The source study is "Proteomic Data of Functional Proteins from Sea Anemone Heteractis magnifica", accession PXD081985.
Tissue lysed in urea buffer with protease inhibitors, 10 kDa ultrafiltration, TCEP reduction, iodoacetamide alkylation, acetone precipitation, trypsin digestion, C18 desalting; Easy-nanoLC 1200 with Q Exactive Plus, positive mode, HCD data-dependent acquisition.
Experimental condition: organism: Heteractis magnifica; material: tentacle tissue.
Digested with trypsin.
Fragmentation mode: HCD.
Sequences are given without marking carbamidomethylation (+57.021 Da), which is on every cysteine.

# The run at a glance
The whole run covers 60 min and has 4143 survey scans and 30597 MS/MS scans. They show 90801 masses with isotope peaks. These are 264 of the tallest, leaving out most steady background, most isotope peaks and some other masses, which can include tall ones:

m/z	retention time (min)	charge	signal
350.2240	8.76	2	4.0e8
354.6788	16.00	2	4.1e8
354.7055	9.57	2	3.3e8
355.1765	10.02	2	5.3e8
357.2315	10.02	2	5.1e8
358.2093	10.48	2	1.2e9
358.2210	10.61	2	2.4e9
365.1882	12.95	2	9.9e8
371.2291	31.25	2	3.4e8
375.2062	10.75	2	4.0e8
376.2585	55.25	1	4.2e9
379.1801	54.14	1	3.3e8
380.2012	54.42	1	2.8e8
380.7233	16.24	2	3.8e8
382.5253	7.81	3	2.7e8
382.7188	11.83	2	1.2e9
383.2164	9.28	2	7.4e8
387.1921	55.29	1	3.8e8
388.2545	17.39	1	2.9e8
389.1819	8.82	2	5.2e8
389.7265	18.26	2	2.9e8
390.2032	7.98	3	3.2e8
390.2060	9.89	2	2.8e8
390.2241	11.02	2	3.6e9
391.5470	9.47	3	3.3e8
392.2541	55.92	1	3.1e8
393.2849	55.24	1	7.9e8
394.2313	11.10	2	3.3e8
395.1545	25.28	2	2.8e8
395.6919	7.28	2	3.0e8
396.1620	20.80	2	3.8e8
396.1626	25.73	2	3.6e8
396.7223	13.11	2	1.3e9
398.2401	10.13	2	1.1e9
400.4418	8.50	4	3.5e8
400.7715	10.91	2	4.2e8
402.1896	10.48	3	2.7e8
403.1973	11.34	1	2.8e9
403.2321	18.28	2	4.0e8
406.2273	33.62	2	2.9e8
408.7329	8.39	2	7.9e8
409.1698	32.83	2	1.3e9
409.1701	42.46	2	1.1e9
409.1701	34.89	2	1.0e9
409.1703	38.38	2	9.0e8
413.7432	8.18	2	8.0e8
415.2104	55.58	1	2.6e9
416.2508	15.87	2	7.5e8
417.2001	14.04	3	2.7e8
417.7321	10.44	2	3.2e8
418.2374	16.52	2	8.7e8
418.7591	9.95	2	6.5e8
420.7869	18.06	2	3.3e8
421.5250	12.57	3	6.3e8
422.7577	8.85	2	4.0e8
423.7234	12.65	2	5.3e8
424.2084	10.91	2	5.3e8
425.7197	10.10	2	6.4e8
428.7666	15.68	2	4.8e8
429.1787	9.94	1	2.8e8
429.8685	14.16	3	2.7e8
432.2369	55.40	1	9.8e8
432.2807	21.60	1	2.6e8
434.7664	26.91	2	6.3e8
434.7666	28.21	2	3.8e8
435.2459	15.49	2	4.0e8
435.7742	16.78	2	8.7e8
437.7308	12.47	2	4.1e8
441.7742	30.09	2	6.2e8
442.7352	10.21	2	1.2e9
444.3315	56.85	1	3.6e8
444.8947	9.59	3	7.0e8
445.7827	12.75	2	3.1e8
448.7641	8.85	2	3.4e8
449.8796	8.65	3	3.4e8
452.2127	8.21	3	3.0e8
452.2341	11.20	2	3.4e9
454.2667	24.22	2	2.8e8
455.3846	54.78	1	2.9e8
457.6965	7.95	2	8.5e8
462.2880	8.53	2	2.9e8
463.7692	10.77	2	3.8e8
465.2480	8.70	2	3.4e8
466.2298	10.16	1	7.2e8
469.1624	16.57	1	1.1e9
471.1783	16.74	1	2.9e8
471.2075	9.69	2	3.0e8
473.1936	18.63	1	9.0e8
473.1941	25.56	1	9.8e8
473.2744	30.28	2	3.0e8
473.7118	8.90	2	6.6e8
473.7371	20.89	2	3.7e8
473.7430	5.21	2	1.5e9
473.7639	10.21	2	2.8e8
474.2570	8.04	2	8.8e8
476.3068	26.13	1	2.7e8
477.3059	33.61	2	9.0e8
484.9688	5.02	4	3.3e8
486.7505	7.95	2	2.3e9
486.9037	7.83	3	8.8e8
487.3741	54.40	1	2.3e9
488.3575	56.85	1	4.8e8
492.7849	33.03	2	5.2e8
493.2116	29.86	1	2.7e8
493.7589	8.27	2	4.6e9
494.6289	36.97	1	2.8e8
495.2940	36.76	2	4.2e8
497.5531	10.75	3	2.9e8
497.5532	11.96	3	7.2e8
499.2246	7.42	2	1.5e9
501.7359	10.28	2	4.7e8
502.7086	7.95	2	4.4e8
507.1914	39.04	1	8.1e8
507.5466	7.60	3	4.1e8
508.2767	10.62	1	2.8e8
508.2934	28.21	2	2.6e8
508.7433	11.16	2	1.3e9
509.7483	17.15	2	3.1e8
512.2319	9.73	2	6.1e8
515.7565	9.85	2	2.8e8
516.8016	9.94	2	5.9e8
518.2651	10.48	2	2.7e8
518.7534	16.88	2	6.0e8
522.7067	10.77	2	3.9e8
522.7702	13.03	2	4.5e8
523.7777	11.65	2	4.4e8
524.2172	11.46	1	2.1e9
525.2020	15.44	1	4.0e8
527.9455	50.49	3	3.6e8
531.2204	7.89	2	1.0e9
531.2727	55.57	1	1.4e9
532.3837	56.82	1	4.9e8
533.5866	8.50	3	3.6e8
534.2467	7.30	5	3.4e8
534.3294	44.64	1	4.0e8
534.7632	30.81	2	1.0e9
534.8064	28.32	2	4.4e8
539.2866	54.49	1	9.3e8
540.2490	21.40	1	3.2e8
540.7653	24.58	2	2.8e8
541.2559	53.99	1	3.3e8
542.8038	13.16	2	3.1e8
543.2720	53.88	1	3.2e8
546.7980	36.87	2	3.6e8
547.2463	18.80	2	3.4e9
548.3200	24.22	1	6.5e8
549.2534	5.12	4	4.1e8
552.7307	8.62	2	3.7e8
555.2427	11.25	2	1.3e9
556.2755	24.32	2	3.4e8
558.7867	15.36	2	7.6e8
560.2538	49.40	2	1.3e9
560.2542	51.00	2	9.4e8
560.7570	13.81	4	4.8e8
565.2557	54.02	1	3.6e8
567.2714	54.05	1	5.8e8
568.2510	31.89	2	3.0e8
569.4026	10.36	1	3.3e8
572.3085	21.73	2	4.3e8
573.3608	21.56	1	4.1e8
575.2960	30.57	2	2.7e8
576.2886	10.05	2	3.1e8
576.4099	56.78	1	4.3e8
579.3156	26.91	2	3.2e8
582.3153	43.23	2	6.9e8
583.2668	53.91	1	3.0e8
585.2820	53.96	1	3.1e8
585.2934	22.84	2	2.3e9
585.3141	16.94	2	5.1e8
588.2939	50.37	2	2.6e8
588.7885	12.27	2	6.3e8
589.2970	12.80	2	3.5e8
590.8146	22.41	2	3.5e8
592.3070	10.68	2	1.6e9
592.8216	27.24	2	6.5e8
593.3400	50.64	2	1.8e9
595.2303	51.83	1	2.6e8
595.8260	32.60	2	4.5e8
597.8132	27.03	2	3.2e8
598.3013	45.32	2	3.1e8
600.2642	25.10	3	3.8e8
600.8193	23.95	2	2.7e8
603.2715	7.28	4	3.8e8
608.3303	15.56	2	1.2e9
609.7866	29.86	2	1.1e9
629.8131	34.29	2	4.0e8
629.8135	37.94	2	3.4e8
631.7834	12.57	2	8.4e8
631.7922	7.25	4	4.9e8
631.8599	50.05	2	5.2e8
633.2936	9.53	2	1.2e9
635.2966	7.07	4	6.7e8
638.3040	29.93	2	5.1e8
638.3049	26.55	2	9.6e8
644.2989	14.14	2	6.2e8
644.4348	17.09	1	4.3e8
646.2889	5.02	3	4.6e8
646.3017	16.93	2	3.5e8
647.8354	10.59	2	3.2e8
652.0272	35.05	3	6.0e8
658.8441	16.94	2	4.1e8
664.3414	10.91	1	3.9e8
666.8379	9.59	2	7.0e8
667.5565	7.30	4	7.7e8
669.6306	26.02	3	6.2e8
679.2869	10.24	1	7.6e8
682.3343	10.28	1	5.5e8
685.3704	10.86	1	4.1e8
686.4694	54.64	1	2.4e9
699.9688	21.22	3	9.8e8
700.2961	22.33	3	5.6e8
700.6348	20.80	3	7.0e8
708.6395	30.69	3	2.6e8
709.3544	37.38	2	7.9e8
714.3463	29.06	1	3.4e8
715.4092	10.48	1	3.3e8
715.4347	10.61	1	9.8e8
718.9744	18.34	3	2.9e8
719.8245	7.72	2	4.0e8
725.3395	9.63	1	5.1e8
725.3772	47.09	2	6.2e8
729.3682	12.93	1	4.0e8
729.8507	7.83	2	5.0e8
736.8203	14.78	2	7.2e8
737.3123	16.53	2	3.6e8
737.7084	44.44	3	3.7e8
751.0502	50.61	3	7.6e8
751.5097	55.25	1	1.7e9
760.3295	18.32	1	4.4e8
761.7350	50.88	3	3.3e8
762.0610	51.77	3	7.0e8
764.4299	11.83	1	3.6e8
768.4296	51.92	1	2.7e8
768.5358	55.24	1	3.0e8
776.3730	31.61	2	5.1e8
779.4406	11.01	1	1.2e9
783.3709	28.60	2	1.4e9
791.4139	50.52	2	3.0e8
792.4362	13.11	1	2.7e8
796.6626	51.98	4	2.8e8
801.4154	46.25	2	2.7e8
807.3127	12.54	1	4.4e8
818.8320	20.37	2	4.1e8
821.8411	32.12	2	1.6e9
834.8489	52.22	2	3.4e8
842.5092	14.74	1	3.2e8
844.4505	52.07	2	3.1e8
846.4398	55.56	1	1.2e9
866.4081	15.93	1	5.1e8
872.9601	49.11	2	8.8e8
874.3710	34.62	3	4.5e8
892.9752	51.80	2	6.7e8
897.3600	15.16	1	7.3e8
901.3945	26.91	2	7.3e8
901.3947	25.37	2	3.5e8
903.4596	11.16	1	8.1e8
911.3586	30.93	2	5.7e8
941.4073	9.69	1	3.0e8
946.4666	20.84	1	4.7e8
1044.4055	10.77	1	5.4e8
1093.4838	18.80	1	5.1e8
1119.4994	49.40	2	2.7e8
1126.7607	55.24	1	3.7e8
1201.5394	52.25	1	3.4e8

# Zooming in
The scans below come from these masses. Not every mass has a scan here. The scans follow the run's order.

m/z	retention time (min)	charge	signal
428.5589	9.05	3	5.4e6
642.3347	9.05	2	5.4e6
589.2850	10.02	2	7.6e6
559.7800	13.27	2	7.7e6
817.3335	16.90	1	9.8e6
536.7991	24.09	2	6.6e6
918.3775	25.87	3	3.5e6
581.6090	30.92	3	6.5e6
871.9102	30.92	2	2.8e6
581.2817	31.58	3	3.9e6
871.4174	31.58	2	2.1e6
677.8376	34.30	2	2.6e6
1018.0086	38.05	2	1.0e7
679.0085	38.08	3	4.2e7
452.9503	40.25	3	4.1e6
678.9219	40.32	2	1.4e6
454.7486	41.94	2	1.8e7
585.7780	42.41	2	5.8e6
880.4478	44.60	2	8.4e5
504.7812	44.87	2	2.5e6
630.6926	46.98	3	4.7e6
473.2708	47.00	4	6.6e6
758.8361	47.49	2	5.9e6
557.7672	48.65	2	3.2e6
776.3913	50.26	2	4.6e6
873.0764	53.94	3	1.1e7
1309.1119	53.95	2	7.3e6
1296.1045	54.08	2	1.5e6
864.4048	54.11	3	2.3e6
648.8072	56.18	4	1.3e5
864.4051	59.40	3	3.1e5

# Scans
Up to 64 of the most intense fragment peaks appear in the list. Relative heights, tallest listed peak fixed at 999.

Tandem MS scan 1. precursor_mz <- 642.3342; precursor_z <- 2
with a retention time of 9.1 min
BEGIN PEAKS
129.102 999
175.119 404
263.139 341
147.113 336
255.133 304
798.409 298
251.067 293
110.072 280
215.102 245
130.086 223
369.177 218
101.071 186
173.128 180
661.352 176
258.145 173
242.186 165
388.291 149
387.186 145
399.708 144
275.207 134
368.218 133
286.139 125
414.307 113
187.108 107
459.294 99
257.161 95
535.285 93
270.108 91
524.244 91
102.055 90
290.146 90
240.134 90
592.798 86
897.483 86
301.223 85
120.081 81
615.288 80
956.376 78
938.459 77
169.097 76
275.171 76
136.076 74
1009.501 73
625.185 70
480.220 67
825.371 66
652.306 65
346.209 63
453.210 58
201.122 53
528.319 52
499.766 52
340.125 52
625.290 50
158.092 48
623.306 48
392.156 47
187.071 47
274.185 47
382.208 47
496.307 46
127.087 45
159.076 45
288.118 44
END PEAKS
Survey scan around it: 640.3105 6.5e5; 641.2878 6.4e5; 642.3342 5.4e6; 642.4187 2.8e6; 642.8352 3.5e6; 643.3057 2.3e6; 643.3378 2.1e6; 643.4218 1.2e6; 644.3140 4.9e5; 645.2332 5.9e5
Candidate: VDATVHSDLAQK
Probability: 99%
Peak identities:
ion	m/z
y1	147.11
y2	275.17
y3	346.21
y4	459.29
y6	661.35
y7	798.41
y7^2+	399.71
y8	897.48
y9^2+	499.77
y10^2+	535.29
y11^2+	592.80
b2	215.10
b3	286.14
b4	387.19
b8	825.37
b9	938.46
b10	1009.50
y1-18	129.10
y1-17	130.09
y2-18	257.16
b4-18	369.18
a2	187.11
a3	258.15
int DAT-18	270.11
int DAT	288.12
int HSD	340.13
int HSDL	453.21
Imm-Q	101.07
Imm-H	110.07

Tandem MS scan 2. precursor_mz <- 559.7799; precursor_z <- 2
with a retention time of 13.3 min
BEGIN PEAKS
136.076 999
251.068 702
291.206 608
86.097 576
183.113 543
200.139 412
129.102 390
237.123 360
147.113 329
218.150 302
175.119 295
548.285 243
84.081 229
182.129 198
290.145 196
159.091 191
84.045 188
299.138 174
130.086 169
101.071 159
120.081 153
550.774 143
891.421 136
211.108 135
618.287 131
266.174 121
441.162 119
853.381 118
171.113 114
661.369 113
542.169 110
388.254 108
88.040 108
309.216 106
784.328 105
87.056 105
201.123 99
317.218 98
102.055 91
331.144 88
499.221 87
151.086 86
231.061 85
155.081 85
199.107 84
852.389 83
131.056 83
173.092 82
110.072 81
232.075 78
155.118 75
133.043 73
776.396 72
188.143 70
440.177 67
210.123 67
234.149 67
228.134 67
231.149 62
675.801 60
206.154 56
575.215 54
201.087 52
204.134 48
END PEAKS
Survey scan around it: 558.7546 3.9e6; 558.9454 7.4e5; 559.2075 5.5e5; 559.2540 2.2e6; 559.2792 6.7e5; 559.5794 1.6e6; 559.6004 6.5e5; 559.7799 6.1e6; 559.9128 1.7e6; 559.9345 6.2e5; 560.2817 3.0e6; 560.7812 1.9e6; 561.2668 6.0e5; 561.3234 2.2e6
Candidate: QVDDICAVAK
Probability: 99%
Peak identities:
ion	m/z
y1	147.11
y2	218.15
y3	317.22
y4	388.25
y5	548.29
y6	661.37
y7	776.40
y8	891.42
b2	228.13
y1-18	129.10
y1-17	130.09
y2-17	201.12
b2-18	210.12
b2-17	211.11
b4-18	440.18
b4-17	441.16
b7-18	784.33
a1	101.07
a2	200.14
p-18^2+	550.77
int CAV	331.14
Imm-Q-17	84.05
Imm-K-17	84.08
Imm-L/I	86.10
Imm-D	88.04
Imm-C(cam)	133.04

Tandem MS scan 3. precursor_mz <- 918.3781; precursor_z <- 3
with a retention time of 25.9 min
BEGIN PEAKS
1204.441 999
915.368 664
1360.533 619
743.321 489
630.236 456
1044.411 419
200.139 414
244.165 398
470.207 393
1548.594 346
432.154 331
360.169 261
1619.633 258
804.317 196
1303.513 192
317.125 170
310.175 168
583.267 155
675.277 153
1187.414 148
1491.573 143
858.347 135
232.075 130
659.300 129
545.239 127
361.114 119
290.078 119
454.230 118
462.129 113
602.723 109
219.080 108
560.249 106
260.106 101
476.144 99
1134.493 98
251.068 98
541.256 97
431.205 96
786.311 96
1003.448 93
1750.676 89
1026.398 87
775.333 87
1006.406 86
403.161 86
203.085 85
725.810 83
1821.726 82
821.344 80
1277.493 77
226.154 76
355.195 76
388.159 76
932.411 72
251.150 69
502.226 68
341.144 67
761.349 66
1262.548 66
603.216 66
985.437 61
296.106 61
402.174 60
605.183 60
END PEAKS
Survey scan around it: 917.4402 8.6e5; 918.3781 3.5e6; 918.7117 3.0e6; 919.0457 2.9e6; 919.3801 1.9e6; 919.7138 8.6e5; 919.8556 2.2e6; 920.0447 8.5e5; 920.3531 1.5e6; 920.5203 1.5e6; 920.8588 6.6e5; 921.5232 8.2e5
Candidate: no reliable match

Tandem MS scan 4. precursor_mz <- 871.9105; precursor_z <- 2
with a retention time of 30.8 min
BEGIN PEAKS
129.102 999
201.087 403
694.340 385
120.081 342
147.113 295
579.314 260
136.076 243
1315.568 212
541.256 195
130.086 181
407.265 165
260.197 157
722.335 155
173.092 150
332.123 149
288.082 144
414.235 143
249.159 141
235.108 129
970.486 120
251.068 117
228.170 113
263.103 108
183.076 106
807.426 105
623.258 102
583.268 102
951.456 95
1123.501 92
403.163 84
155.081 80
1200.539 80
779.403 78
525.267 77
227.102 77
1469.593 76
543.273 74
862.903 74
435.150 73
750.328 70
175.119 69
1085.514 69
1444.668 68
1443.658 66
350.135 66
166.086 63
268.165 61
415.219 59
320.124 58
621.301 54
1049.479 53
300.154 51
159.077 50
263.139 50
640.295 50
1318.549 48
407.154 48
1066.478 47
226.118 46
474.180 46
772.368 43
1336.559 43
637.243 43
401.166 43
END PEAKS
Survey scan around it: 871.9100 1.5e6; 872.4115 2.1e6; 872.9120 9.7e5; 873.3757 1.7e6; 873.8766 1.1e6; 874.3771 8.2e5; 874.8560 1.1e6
Candidate: EAVKDDDYLN[Deamidated]GDFIK
Probability: 99%
Peak identities:
ion	m/z
y1	147.11
y2	260.20
y3	407.27
y5	579.31
y6	694.34
y7	807.43
y8	970.49
y9	1085.51
y10	1200.54
y11	1315.57
y12	1443.66
y12^2+	722.34
b2	201.09
b3	300.15
b5	543.27
b9	1049.48
b12	1336.56
y1-18	129.10
y1-17	130.09
b2-18	183.08
b5-18	525.27
b6-18	640.30
b12-18	1318.55
a2	173.09
p-18^2+	862.90
int VK	228.17
int DF-28	235.11
int DF	263.10
int N[Deamidated]GD	288.08
int GDF	320.12
int LN[Deamidated]GD	401.17
int AVKD	414.24
int N[Deamidated]GDF	435.15
int KDDD	474.18
Imm-F	120.08
Imm-Y	136.08
y12 isotope	1444.67

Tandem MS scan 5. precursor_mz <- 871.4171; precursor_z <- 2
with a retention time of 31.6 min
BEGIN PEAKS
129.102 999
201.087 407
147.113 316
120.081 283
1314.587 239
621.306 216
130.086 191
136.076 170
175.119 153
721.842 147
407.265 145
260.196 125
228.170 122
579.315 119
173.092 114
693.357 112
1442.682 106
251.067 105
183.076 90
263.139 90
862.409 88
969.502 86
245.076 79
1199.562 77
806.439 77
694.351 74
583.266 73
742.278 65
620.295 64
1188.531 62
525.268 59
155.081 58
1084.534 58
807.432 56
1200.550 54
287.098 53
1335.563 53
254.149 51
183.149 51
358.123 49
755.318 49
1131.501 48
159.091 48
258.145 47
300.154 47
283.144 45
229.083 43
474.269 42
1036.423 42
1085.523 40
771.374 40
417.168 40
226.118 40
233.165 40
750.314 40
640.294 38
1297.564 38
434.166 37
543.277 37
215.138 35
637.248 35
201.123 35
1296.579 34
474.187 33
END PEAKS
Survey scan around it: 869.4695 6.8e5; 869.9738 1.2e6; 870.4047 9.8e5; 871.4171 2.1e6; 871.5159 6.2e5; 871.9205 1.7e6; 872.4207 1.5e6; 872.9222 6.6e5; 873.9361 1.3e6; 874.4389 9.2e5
Against scan 4, this peptide measures about 0.99 Da lighter. Recurring here: scan 4's b2, b3, b5, y1, y2, y3 and y5. Shifted by that mass: that scan's b12 to 1335.56, y6 to 693.36, y7 to 806.44, y8 to 969.50, y9 to 1084.53.
Candidate: EAVKDDDYLNGDFIK
Probability: 99%
Peak identities:
ion	m/z
y1	147.11
y2	260.20
y3	407.27
y5	579.32
y6	693.36
y7	806.44
y8	969.50
y9	1084.53
y10	1199.56
y11	1314.59
y12	1442.68
y12^2+	721.84
y13^2+	771.37
b2	201.09
b3	300.15
b5	543.28
b12	1335.56
y1-18	129.10
y1-17	130.09
y11-18	1296.58
y11-17	1297.56
b2-18	183.08
b5-18	525.27
b6-18	640.29
b7-18	755.32
a2	173.09
p-18^2+	862.41
int VK	228.17
int NGD	287.10
int NGDF	434.17
Imm-F	120.08
Imm-Y	136.08

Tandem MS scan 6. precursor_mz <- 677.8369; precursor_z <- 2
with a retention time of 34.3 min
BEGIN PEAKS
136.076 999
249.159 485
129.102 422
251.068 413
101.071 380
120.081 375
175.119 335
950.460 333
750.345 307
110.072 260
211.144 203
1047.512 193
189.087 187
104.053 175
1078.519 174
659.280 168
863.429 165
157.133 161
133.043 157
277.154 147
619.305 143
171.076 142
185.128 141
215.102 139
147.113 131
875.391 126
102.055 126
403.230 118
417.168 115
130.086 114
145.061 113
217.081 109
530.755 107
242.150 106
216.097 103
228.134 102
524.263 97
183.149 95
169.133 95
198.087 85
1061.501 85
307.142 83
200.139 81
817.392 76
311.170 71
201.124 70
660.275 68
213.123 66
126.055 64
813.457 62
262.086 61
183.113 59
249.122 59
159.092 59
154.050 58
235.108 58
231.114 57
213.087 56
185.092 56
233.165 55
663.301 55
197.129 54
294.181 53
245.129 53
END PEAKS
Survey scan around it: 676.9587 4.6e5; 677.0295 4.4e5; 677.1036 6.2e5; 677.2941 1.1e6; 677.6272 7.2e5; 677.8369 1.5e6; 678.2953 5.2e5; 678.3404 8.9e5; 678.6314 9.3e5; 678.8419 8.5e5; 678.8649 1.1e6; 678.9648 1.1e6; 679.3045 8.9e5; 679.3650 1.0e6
Candidate: YLQSIMTDVER
Probability: 98%
Peak identities:
ion	m/z
y1	175.12
y3	403.23
y5	619.31
y6	750.35
y7	863.43
y8	950.46
y9	1078.52
b2	277.15
y9-17	1061.50
y9-18^2+	530.76
a2	249.16
Imm-Q	101.07
Imm-E	102.06
Imm-M	104.05
Imm-Y	136.08

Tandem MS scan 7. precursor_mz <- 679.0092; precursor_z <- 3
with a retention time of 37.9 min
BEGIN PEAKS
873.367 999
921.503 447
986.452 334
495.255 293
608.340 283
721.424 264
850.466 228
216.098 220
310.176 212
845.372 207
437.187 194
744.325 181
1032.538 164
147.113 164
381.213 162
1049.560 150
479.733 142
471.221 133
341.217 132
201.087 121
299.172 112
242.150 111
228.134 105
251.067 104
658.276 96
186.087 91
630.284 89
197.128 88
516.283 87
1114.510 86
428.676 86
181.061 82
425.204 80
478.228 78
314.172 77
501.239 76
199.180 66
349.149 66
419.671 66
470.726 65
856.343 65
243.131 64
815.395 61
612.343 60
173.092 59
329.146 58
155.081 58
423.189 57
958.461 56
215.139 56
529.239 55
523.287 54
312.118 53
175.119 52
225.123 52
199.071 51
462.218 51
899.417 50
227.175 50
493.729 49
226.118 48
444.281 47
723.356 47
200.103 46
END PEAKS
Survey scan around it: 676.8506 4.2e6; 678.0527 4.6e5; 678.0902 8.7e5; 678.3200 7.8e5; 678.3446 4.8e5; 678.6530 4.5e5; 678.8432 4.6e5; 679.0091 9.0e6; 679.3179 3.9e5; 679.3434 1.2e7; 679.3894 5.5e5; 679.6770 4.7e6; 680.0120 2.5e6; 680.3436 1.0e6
Candidate: SQERENELQAELLNAYK
Probability: 99%
Peak identities:
ion	m/z
y1	147.11
y2	310.18
y3	381.21
y4	495.26
y5	608.34
y6	721.42
y7	850.47
y8	921.50
y9	1049.56
b2	216.10
b4	501.24
b5	630.28
b6	744.33
b7	873.37
b7^2+	437.19
b8	986.45
b8^2+	493.73
b9	1114.51
y4-17	478.23
y9-17	1032.54
y9-18^2+	516.28
b2-17	199.07
b7-17	856.34
b7-17^2+	428.68
a7	845.37
a8	958.46
int AE-28	173.09
int NA	186.09
int LL-28	199.18
int QA	200.10
int AE	201.09
int EL-28	215.14
int EL-18	225.12
int LL	227.18
int LN	228.13
int LQ	242.15
int EL	243.13
int LNA	299.17
int AEL	314.17
int QAE	329.15
int LLN	341.22
int NAY	349.15
int EREN	529.24

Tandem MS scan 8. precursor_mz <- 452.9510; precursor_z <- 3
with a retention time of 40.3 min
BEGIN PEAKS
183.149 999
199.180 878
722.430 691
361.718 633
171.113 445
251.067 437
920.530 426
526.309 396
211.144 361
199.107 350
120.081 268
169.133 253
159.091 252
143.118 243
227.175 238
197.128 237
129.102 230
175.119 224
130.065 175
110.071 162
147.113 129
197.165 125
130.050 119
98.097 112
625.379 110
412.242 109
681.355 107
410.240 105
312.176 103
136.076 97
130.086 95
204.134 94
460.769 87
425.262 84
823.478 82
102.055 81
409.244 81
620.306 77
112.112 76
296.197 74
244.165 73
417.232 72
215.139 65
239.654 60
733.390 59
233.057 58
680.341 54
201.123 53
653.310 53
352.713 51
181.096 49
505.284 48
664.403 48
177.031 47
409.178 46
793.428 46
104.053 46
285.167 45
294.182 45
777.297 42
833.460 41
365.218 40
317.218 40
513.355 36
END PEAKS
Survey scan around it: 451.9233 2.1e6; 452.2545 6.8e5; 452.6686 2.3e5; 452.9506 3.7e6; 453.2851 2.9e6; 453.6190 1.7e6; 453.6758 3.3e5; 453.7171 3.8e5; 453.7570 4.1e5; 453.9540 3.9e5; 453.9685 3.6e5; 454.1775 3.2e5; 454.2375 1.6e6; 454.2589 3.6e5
Candidate: ILPLPTPVTIHR
Probability: 99%
Peak identities:
ion	m/z
y1	175.12
y2	312.18
y3	425.26
y4	526.31
y5	625.38
y6	722.43
y6^2+	361.72
y7	823.48
y7^2+	412.24
y8	920.53
y8^2+	460.77
b2	227.18
y6-18^2+	352.71
a2	199.18
int PLPT	409.24
Imm-H	110.07

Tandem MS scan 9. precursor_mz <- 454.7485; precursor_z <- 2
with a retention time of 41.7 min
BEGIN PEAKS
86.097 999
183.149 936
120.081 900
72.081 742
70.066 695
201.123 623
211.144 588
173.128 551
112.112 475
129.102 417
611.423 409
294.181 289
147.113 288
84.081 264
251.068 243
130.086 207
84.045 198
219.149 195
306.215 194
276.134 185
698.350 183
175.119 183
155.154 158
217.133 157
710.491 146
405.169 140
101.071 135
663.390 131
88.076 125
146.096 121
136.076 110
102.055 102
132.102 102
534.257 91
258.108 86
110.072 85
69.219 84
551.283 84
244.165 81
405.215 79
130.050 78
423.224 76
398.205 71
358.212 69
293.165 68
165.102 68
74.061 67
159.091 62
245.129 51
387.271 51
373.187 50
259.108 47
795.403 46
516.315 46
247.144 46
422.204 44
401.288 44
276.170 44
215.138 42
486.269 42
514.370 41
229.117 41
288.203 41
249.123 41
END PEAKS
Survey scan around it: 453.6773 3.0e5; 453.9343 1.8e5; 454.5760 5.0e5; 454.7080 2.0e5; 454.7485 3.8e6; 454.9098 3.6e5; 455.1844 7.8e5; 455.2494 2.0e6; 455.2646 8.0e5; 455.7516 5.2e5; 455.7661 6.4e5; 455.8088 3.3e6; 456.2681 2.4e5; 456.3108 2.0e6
Candidate: IPFQEFK
Probability: 99%
Peak identities:
ion	m/z
y1	147.11
y2	294.18
y3	423.22
y4	551.28
y5	698.35
y6	795.40
y6^2+	398.21
b2	211.14
b3	358.21
b4	486.27
y1-18	129.10
y1-17	130.09
y2-18	276.17
y3-18	405.22
y4-17	534.26
a2	183.15
int PF-28	217.13
int PF	245.13
int QE	258.11
int FQ	276.13
int PFQ	373.19
Imm-P	70.07
Imm-E-18	84.05
Imm-K-17	84.08
Imm-L/I	86.10
Imm-Q	101.07
Imm-E	102.06
Imm-F	120.08

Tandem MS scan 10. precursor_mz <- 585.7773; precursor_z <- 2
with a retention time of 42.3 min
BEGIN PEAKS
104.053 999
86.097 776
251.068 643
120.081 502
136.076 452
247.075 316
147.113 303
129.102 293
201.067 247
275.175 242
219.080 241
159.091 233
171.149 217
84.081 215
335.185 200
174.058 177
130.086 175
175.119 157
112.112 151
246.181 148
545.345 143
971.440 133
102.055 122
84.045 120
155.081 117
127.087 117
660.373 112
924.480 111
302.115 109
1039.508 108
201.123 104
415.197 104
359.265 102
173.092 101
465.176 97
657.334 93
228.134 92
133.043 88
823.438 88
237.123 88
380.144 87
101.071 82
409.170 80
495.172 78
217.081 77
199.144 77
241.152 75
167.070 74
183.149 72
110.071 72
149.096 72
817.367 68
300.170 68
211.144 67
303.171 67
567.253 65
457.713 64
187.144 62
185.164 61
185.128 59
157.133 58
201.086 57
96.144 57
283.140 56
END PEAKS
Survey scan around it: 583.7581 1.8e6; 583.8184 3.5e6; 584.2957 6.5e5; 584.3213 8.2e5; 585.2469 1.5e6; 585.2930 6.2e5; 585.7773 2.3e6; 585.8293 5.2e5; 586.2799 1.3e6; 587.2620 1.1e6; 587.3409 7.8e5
Candidate: MDTYDWLVK
Probability: 99%
Peak identities:
ion	m/z
y1	147.11
y2	246.18
y3	359.27
y4	545.35
y5	660.37
y6	823.44
y7	924.48
y8	1039.51
b2	247.08
y1-18	129.10
y1-17	130.09
a2	219.08
int DT	217.08
int WL	300.17
int DW	302.12
int DTY	380.14
int DWL	415.20
int YDW	465.18
int DTYD	495.17
Imm-K-17	84.08
Imm-L/I	86.10
Imm-M	104.05
Imm-Y	136.08
Imm-W	159.09

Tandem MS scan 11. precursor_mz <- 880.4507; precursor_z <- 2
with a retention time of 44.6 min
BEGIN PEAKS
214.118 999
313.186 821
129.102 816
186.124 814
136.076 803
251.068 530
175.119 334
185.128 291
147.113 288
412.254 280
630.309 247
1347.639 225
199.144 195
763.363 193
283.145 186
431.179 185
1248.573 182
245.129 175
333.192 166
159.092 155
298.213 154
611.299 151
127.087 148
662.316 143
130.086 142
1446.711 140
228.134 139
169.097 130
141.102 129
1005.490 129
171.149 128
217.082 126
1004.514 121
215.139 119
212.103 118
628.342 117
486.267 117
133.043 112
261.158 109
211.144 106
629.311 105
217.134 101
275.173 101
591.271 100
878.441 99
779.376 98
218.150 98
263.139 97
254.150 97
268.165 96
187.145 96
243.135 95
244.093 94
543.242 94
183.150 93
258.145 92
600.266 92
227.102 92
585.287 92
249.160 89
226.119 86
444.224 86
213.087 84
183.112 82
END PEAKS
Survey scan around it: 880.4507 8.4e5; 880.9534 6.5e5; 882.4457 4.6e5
Candidate: NVVVVNEELTAEEWK picked at isotope +1
Probability: 99%
Peak identities:
ion	m/z
y1	147.11
y2	333.19
y4	591.27
y5	662.32
y6	763.36
y8	1005.49
y10	1248.57
y11	1347.64
y12	1446.71
b2	214.12
b3	313.19
b4	412.25
y1-18	129.10
y1-17	130.09
y3-18	444.22
a2	186.12
int VVV	298.21
int TAEE	431.18
Imm-W	159.09

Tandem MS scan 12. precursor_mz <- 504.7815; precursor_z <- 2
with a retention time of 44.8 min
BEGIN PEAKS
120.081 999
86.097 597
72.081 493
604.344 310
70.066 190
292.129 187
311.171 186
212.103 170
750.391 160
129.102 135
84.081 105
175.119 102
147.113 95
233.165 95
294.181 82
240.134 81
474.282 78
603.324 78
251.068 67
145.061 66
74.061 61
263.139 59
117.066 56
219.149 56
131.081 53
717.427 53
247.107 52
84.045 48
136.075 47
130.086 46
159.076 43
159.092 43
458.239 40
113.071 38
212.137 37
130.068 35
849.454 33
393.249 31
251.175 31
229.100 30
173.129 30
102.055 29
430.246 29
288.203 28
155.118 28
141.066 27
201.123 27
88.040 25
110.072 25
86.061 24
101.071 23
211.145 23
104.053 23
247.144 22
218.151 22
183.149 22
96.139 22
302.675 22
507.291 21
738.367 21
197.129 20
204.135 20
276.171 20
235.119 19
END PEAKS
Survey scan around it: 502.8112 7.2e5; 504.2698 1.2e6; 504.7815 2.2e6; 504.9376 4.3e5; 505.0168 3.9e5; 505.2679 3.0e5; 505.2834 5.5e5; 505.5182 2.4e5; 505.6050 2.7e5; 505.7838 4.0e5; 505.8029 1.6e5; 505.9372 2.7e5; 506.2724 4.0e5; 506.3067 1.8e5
Candidate: SGFIPNVFK
Probability: 99%
Peak identities:
ion	m/z
y1	147.11
y2	294.18
y3	393.25
y4	507.29
y5	604.34
y5^2+	302.68
y6	717.43
b2	145.06
b3	292.13
y1-18	129.10
y1-17	130.09
y2-18	276.17
a2	117.07
int IP-28	183.15
int IP	211.15
int PN	212.10
int VF-28	219.15
int VF	247.14
int PNV	311.17
int PNVF	458.24
Imm-P	70.07
Imm-V	72.08
Imm-K-17	84.08
Imm-L/I	86.10
Imm-F	120.08

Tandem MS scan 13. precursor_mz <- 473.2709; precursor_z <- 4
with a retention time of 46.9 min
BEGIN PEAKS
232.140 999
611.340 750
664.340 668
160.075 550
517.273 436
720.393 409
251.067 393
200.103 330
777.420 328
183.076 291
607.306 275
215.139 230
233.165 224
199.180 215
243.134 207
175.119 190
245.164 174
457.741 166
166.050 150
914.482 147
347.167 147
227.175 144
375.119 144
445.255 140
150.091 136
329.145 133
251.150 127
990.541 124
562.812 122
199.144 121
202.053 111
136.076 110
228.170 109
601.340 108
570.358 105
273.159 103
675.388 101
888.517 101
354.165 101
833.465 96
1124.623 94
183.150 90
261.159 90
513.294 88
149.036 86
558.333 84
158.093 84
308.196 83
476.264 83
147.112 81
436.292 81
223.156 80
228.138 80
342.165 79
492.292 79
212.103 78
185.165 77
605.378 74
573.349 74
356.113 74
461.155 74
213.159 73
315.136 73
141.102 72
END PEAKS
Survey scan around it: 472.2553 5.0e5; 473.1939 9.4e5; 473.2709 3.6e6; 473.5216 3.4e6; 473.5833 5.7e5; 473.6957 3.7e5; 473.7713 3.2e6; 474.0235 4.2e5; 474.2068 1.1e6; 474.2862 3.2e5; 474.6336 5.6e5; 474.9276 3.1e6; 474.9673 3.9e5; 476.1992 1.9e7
Candidate: AQELVKPPIHLFGIDGR
Probability: 99%
Peak identities:
ion	m/z
y1	175.12
y2	232.14
y3	347.17
y5	517.27
y6	664.34
y7	777.42
y8	914.48
y8^2+	457.74
y10	1124.62
y10^2+	562.81
y11^2+	611.34
y12^2+	675.39
b2	200.10
b3	329.15
y1-17	158.09
b2-17	183.08
int LV-28	185.17
int LV	213.16
int EL-28	215.14
int IH-28	223.16
int VK	228.17
int LF-28	233.17
int EL	243.13
int IH	251.15
int LF	261.16
int PPI	308.20
int KPPI	436.29
int PPIH	445.26

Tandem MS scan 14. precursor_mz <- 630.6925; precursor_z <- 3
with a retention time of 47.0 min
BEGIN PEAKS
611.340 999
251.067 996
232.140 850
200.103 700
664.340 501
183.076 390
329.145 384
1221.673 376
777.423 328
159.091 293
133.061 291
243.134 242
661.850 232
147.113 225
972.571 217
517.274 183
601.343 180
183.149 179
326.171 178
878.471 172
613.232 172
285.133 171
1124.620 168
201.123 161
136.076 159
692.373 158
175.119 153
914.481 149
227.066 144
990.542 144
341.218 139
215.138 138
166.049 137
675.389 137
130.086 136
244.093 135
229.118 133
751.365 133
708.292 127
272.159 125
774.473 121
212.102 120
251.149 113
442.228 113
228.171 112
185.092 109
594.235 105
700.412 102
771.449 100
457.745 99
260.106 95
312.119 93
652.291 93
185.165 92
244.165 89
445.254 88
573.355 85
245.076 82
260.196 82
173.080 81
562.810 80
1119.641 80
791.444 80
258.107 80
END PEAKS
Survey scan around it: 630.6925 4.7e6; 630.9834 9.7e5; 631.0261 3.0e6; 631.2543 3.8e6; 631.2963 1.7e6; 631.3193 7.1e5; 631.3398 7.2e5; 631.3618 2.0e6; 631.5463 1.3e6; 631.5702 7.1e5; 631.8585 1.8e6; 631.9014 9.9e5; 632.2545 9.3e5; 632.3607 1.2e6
The same neutral mass as scan 13, in a different charge state and at about the same time. Recurring here: scan 13's y6, y7, y8, y8^2+, y10, y10^2+, y11^2+ and y12^2+.
Candidate: AQELVKPPIHLFGIDGR
Probability: 99%
Peak identities:
ion	m/z
y1	175.12
y2	232.14
y5	517.27
y6	664.34
y7	777.42
y8	914.48
y8^2+	457.75
y10	1124.62
y10^2+	562.81
y11	1221.67
y11^2+	611.34
y12^2+	675.39
b2	200.10
b3	329.15
b4	442.23
b2-17	183.08
b3-17	312.12
int ID-28	201.12
int EL-28	215.14
int VK	228.17
int ID	229.12
int EL	243.13
int IH	251.15
int QE	258.11
int PPIH	445.25

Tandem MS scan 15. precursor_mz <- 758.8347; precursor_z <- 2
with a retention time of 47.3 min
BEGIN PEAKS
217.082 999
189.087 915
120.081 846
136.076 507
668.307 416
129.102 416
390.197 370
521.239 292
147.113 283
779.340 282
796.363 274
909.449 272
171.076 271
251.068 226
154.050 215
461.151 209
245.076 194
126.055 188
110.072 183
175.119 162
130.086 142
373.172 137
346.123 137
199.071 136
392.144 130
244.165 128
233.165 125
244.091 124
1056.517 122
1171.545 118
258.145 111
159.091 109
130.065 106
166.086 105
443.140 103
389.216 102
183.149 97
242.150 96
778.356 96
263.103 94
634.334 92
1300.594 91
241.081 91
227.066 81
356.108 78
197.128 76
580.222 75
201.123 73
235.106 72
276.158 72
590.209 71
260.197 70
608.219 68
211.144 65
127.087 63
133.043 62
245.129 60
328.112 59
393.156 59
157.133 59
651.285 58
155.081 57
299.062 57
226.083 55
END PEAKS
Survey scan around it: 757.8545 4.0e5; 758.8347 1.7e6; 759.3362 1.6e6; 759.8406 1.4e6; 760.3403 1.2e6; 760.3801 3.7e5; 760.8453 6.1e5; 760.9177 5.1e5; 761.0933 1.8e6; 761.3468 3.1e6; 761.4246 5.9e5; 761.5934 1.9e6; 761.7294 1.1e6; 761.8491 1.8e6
Candidate: SEEDFIQFMNEK
Probability: 99%
Peak identities:
ion	m/z
y1	147.11
y2	276.16
y3	390.20
y4	521.24
y5	668.31
y6	796.36
y7	909.45
y8	1056.52
y9	1171.55
y10	1300.59
b2	217.08
b3	346.12
b4	461.15
b5	608.22
y1-18	129.10
y1-17	130.09
y2-18	258.15
y3-17	373.17
y5-17	651.29
y6-18	778.36
y6-17	779.34
b2-18	199.07
b3-18	328.11
b4-18	443.14
b5-18	590.21
a2	189.09
a5	580.22
int NE-18	226.08
int ED-18	227.07
int DF-28	235.11
int IQ	242.15
int NE	244.09
int ED	245.08
int DF	263.10
int FIQ	389.22
int EDF	392.14
int FMN	393.16
Imm-F	120.08

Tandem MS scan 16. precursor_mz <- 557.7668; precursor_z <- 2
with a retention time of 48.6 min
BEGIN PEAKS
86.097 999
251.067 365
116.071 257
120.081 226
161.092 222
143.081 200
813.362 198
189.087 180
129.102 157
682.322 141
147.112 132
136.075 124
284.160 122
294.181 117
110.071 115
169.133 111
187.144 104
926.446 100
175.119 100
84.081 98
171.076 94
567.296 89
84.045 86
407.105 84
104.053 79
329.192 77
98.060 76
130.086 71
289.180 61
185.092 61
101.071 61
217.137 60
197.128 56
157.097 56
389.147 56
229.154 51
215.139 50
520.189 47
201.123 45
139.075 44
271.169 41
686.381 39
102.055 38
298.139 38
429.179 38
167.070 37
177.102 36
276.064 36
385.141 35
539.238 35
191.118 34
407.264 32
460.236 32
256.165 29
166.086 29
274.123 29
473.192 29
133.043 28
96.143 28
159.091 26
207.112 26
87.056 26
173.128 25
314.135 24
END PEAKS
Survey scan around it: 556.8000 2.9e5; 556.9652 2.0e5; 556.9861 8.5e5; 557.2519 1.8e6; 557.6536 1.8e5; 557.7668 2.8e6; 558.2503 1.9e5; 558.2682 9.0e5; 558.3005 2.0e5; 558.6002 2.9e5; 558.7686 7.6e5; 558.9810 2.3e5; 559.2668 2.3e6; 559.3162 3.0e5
Candidate: STLMDCLFK
Probability: 99%
Peak identities:
ion	m/z
y1	147.11
y2	294.18
y3	407.26
y4	567.30
y5	682.32
y6	813.36
y7	926.45
b2	189.09
y1-18	129.10
y1-17	130.09
b2-18	171.08
b3-18	284.16
a2	161.09
int TL-28	187.14
int TL-18	197.13
int TL	215.14
int CL	274.12
int DC	276.06
int DCL	389.15
int MDC	407.11
int LMDC	520.19
Imm-K-17	84.08
Imm-L/I	86.10
Imm-M	104.05
Imm-F	120.08
Imm-C(cam)	133.04

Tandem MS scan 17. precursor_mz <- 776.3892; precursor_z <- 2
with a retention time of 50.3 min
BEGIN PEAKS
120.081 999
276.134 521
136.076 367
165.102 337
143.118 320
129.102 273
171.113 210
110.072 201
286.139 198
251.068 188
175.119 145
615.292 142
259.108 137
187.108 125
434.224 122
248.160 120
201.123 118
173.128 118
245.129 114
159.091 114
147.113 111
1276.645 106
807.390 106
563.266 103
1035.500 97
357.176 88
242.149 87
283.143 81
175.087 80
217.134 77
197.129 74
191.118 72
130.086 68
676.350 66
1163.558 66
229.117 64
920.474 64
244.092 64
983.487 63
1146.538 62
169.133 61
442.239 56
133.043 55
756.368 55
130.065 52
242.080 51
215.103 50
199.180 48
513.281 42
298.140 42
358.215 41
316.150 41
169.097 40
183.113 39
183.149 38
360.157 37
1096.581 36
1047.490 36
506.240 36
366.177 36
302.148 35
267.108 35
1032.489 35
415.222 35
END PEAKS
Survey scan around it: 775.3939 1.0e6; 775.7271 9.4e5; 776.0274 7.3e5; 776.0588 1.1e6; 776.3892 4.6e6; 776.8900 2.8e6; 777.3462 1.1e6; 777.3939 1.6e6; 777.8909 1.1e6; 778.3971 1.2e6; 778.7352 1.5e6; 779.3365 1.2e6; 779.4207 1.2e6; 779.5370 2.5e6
Candidate: FQIQDIMIEGETK
Probability: 99%
Peak identities:
ion	m/z
y1	147.11
y2	248.16
y4	434.22
y5	563.27
y6	676.35
y7	807.39
y8	920.47
y9	1035.50
y10	1163.56
y11	1276.65
b2	276.13
y1-18	129.10
y1-17	130.09
y10-17	1146.54
b2-17	259.11
int IQD	357.18
int IMI	358.22
int DIM	360.16
Imm-F	120.08

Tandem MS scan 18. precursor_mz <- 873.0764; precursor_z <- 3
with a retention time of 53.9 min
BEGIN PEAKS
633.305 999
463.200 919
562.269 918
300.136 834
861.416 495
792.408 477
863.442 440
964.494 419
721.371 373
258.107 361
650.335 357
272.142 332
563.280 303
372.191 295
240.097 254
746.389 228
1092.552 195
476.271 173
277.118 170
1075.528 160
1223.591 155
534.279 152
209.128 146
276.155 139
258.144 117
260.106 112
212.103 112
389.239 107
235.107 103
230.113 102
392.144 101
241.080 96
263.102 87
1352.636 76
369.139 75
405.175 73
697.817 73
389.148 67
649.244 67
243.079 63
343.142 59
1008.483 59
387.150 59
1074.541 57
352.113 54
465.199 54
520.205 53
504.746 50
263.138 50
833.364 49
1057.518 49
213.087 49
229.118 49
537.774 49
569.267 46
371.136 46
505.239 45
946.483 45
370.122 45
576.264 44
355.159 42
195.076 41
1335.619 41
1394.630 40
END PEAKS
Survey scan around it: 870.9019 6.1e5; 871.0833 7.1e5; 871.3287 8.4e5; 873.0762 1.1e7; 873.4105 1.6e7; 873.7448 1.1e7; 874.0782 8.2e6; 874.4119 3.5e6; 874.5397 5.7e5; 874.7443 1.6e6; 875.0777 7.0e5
Candidate: [Delta:H(2)C(2)]-LCYVALDFEQEMQTAAASSSLEK
Probability: 90%
Peak identities:
ion	m/z
y2	276.16
y3	389.24
y4	476.27
y6	650.34
y7	721.37
y8	792.41
y9	863.44
y10	964.49
y11	1092.55
y12	1223.59
y13	1352.64
b2	300.14
b3	463.20
b4	562.27
b5	633.31
b6	746.39
b7	861.42
b8	1008.48
b11	1394.63
y2-18	258.14
y10-18	946.48
y11-18	1074.54
y11-17	1075.53
y11-18^2+	537.77
y13-17	1335.62
a2	272.14
int QT-18	212.10
int LD	229.12
int QT	230.11
int DF-28	235.11
int EQ-18	240.10
int EQ	258.11
int MQ	260.11
int DF	263.10
int YV	263.14
int FE	277.12
int EQE-18	369.14
int QEM-18	371.14
int EQE	387.15
int QEM	389.15
int DFE	392.14
int FEQ	405.18
int DFEQ	520.21

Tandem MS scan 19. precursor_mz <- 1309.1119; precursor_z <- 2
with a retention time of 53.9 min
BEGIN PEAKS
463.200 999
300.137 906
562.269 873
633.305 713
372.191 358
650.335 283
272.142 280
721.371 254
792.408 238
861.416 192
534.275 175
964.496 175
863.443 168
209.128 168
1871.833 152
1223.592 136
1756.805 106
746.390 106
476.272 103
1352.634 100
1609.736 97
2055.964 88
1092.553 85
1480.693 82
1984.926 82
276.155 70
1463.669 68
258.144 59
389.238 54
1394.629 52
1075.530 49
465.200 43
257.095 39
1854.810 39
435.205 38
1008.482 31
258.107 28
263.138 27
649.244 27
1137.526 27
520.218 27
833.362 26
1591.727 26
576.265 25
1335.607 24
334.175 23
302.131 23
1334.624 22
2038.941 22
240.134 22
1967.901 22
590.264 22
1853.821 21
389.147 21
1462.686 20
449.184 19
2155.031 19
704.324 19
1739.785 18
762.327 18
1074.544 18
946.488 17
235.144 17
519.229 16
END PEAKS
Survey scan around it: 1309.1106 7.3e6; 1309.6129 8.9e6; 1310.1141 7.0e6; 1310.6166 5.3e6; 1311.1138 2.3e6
Same neutral mass as scan 18, in a different charge state and at about the same time. Recurring here: scan 18's y6, y7, y8, y9, y10, y11, y12 and y13.
Candidate: [Delta:H(2)C(2)]-LCYVALDFEQEMQTAAASSSLEK
Probability: 90%
Peak identities:
ion	m/z
y2	276.16
y3	389.24
y4	476.27
y6	650.34
y7	721.37
y8	792.41
y9	863.44
y10	964.50
y11	1092.55
y12	1223.59
y13	1352.63
y14	1480.69
y15	1609.74
y16	1756.81
y17	1871.83
y18	1984.93
y19	2055.96
y20	2155.03
b2	300.14
b3	463.20
b4	562.27
b5	633.31
b6	746.39
b7	861.42
b8	1008.48
b9	1137.53
b11	1394.63
b17	1967.90
y2-18	258.14
y10-18	946.49
y11-18	1074.54
y11-17	1075.53
y13-18	1334.62
y13-17	1335.61
y14-18	1462.69
y14-17	1463.67
y15-18	1591.73
y16-17	1739.79
y17-18	1853.82
y17-17	1854.81
y19-17	2038.94
a2	272.14
a3	435.21
a4	534.28
int YV-28	235.14
int EQ	258.11
int YV	263.14
int YVA	334.18
int QEM	389.15

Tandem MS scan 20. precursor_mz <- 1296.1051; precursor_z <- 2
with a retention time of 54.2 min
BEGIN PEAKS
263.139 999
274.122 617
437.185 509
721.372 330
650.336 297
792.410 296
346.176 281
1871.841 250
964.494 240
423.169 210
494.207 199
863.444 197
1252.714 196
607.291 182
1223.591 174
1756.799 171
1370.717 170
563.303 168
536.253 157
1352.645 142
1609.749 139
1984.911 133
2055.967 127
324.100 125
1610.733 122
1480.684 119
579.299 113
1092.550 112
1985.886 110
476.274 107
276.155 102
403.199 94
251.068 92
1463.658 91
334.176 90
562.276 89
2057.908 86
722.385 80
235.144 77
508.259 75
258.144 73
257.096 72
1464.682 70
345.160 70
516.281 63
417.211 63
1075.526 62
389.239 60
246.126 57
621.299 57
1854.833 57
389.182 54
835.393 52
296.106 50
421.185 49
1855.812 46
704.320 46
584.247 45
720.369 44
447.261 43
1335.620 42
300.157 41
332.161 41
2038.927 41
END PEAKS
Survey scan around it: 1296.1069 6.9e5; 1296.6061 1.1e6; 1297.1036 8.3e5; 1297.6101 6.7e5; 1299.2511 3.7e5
Relative to scan 18, this peptide measures about 26.01 Da lighter. Shared peaks include scan 18's y6, y7, y8, y9, y10, y11, y12 and y13. Shifted by that mass: scan 18's b2 to 274.12, b3 to 437.19, b4 to 536.25, b5 to 607.29, b6 to 720.37.
Candidate: LCYVALDFEQEMQTAAASSSLEK
Probability: 99%
Peak identities:
ion	m/z
y2	276.16
y3	389.24
y4	476.27
y5	563.30
y6	650.34
y7	721.37
y8	792.41
y9	863.44
y10	964.49
y11	1092.55
y12	1223.59
y13	1352.65
y14	1480.68
y15	1609.75
y16	1756.80
y17	1871.84
y18	1984.91
y19	2055.97
b2	274.12
b3	437.19
b4	536.25
b5	607.29
b6	720.37
b7	835.39
y2-18	258.14
y11-17	1075.53
y13-17	1335.62
y14-17	1463.66
y19-17	2038.93
a2	246.13
a4	508.26
a5	579.30
int YV-28	235.14
int YV	263.14
int CY-28	296.11
int ALD	300.16
int CY	324.10
int YVA	334.18
int CYV	423.17
int YVAL	447.26
int CYVA	494.21

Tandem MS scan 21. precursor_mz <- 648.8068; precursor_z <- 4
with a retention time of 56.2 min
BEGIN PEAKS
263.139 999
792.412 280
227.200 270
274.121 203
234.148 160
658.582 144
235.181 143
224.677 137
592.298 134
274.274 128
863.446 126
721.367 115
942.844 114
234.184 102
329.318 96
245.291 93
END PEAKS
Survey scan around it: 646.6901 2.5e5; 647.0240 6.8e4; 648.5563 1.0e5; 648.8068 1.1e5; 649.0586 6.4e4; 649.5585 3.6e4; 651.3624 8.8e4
Candidate: LCYVALDFEQEMQTAAASSSLEK picked at isotope +1
Probability: 60%
Peak identities:
ion	m/z
y7	721.37
y8	792.41
y9	863.45
b2	274.12

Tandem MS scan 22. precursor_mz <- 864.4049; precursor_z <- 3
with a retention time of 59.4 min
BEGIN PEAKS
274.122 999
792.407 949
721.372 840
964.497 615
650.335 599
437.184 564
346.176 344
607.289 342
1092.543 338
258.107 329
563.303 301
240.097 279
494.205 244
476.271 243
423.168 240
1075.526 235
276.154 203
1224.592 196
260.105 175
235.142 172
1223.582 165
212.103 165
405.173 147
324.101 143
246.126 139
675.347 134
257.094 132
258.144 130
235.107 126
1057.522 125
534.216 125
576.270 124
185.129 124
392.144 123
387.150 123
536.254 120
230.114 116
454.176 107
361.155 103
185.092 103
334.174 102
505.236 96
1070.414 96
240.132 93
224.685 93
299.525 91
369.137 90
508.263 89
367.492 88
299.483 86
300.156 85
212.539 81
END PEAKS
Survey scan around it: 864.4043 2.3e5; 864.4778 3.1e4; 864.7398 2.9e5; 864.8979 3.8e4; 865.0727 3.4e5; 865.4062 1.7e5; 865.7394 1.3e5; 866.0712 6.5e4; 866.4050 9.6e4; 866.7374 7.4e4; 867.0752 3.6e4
Same neutral mass as scan 20, at another charge, but 5 min later. The peaks in common include scan 20's y4, y5, y6, y7, y8, y10, y11 and y12.
Candidate: LCYVALDFEQEMQTAAASSSLEK
Probability: 99%
Peak identities:
ion	m/z
y2	276.15
y4	476.27
y5	563.30
y6	650.34
y7	721.37
y8	792.41
y10	964.50
y11	1092.54
y12	1223.58
b2	274.12
b3	437.18
b4	536.25
b5	607.29
y2-18	258.14
y11-17	1075.53
a2	246.13
int AL	185.13
int QT-18	212.10
int QT	230.11
int EQ-18	240.10
int EQ	258.11
int MQ	260.11
int ALD	300.16
int CY	324.10
int YVA	334.17
int MQT	361.16
int EQE-18	369.14
int EQE	387.15
int DFE	392.14
int FEQ	405.17
int CYV	423.17
int CYVA	494.21
int FEQE	534.22
y12 isotope	1224.59

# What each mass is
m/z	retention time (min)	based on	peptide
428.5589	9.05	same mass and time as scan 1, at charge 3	VDATVHSDLAQK
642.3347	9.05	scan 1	VDATVHSDLAQK
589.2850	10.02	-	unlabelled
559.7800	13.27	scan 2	QVDDICAVAK
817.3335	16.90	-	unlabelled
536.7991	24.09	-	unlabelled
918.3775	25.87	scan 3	unlabelled
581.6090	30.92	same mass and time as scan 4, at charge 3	EAVKDDDYLN[Deamidated]GDFIK
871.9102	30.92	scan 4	EAVKDDDYLN[Deamidated]GDFIK
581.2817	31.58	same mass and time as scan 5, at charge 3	EAVKDDDYLNGDFIK
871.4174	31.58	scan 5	EAVKDDDYLNGDFIK
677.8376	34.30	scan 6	YLQSIMTDVER
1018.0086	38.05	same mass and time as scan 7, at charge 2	SQERENELQAELLNAYK
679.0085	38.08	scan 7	SQERENELQAELLNAYK
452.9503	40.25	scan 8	ILPLPTPVTIHR
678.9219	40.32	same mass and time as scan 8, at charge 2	ILPLPTPVTIHR
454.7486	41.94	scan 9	IPFQEFK
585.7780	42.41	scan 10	MDTYDWLVK
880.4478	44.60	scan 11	NVVVVNEELTAEEWK picked at isotope +1
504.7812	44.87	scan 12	SGFIPNVFK
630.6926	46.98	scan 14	AQELVKPPIHLFGIDGR
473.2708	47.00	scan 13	AQELVKPPIHLFGIDGR
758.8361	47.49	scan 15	SEEDFIQFMNEK
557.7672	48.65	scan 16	STLMDCLFK
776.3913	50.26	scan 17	FQIQDIMIEGETK
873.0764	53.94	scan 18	[Delta:H(2)C(2)]-LCYVALDFEQEMQTAAASSSLEK
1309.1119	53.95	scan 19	[Delta:H(2)C(2)]-LCYVALDFEQEMQTAAASSSLEK
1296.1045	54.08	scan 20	LCYVALDFEQEMQTAAASSSLEK
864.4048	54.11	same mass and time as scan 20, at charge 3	LCYVALDFEQEMQTAAASSSLEK
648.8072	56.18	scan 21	LCYVALDFEQEMQTAAASSSLEK picked at isotope +1 (uncertain)
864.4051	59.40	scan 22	LCYVALDFEQEMQTAAASSSLEK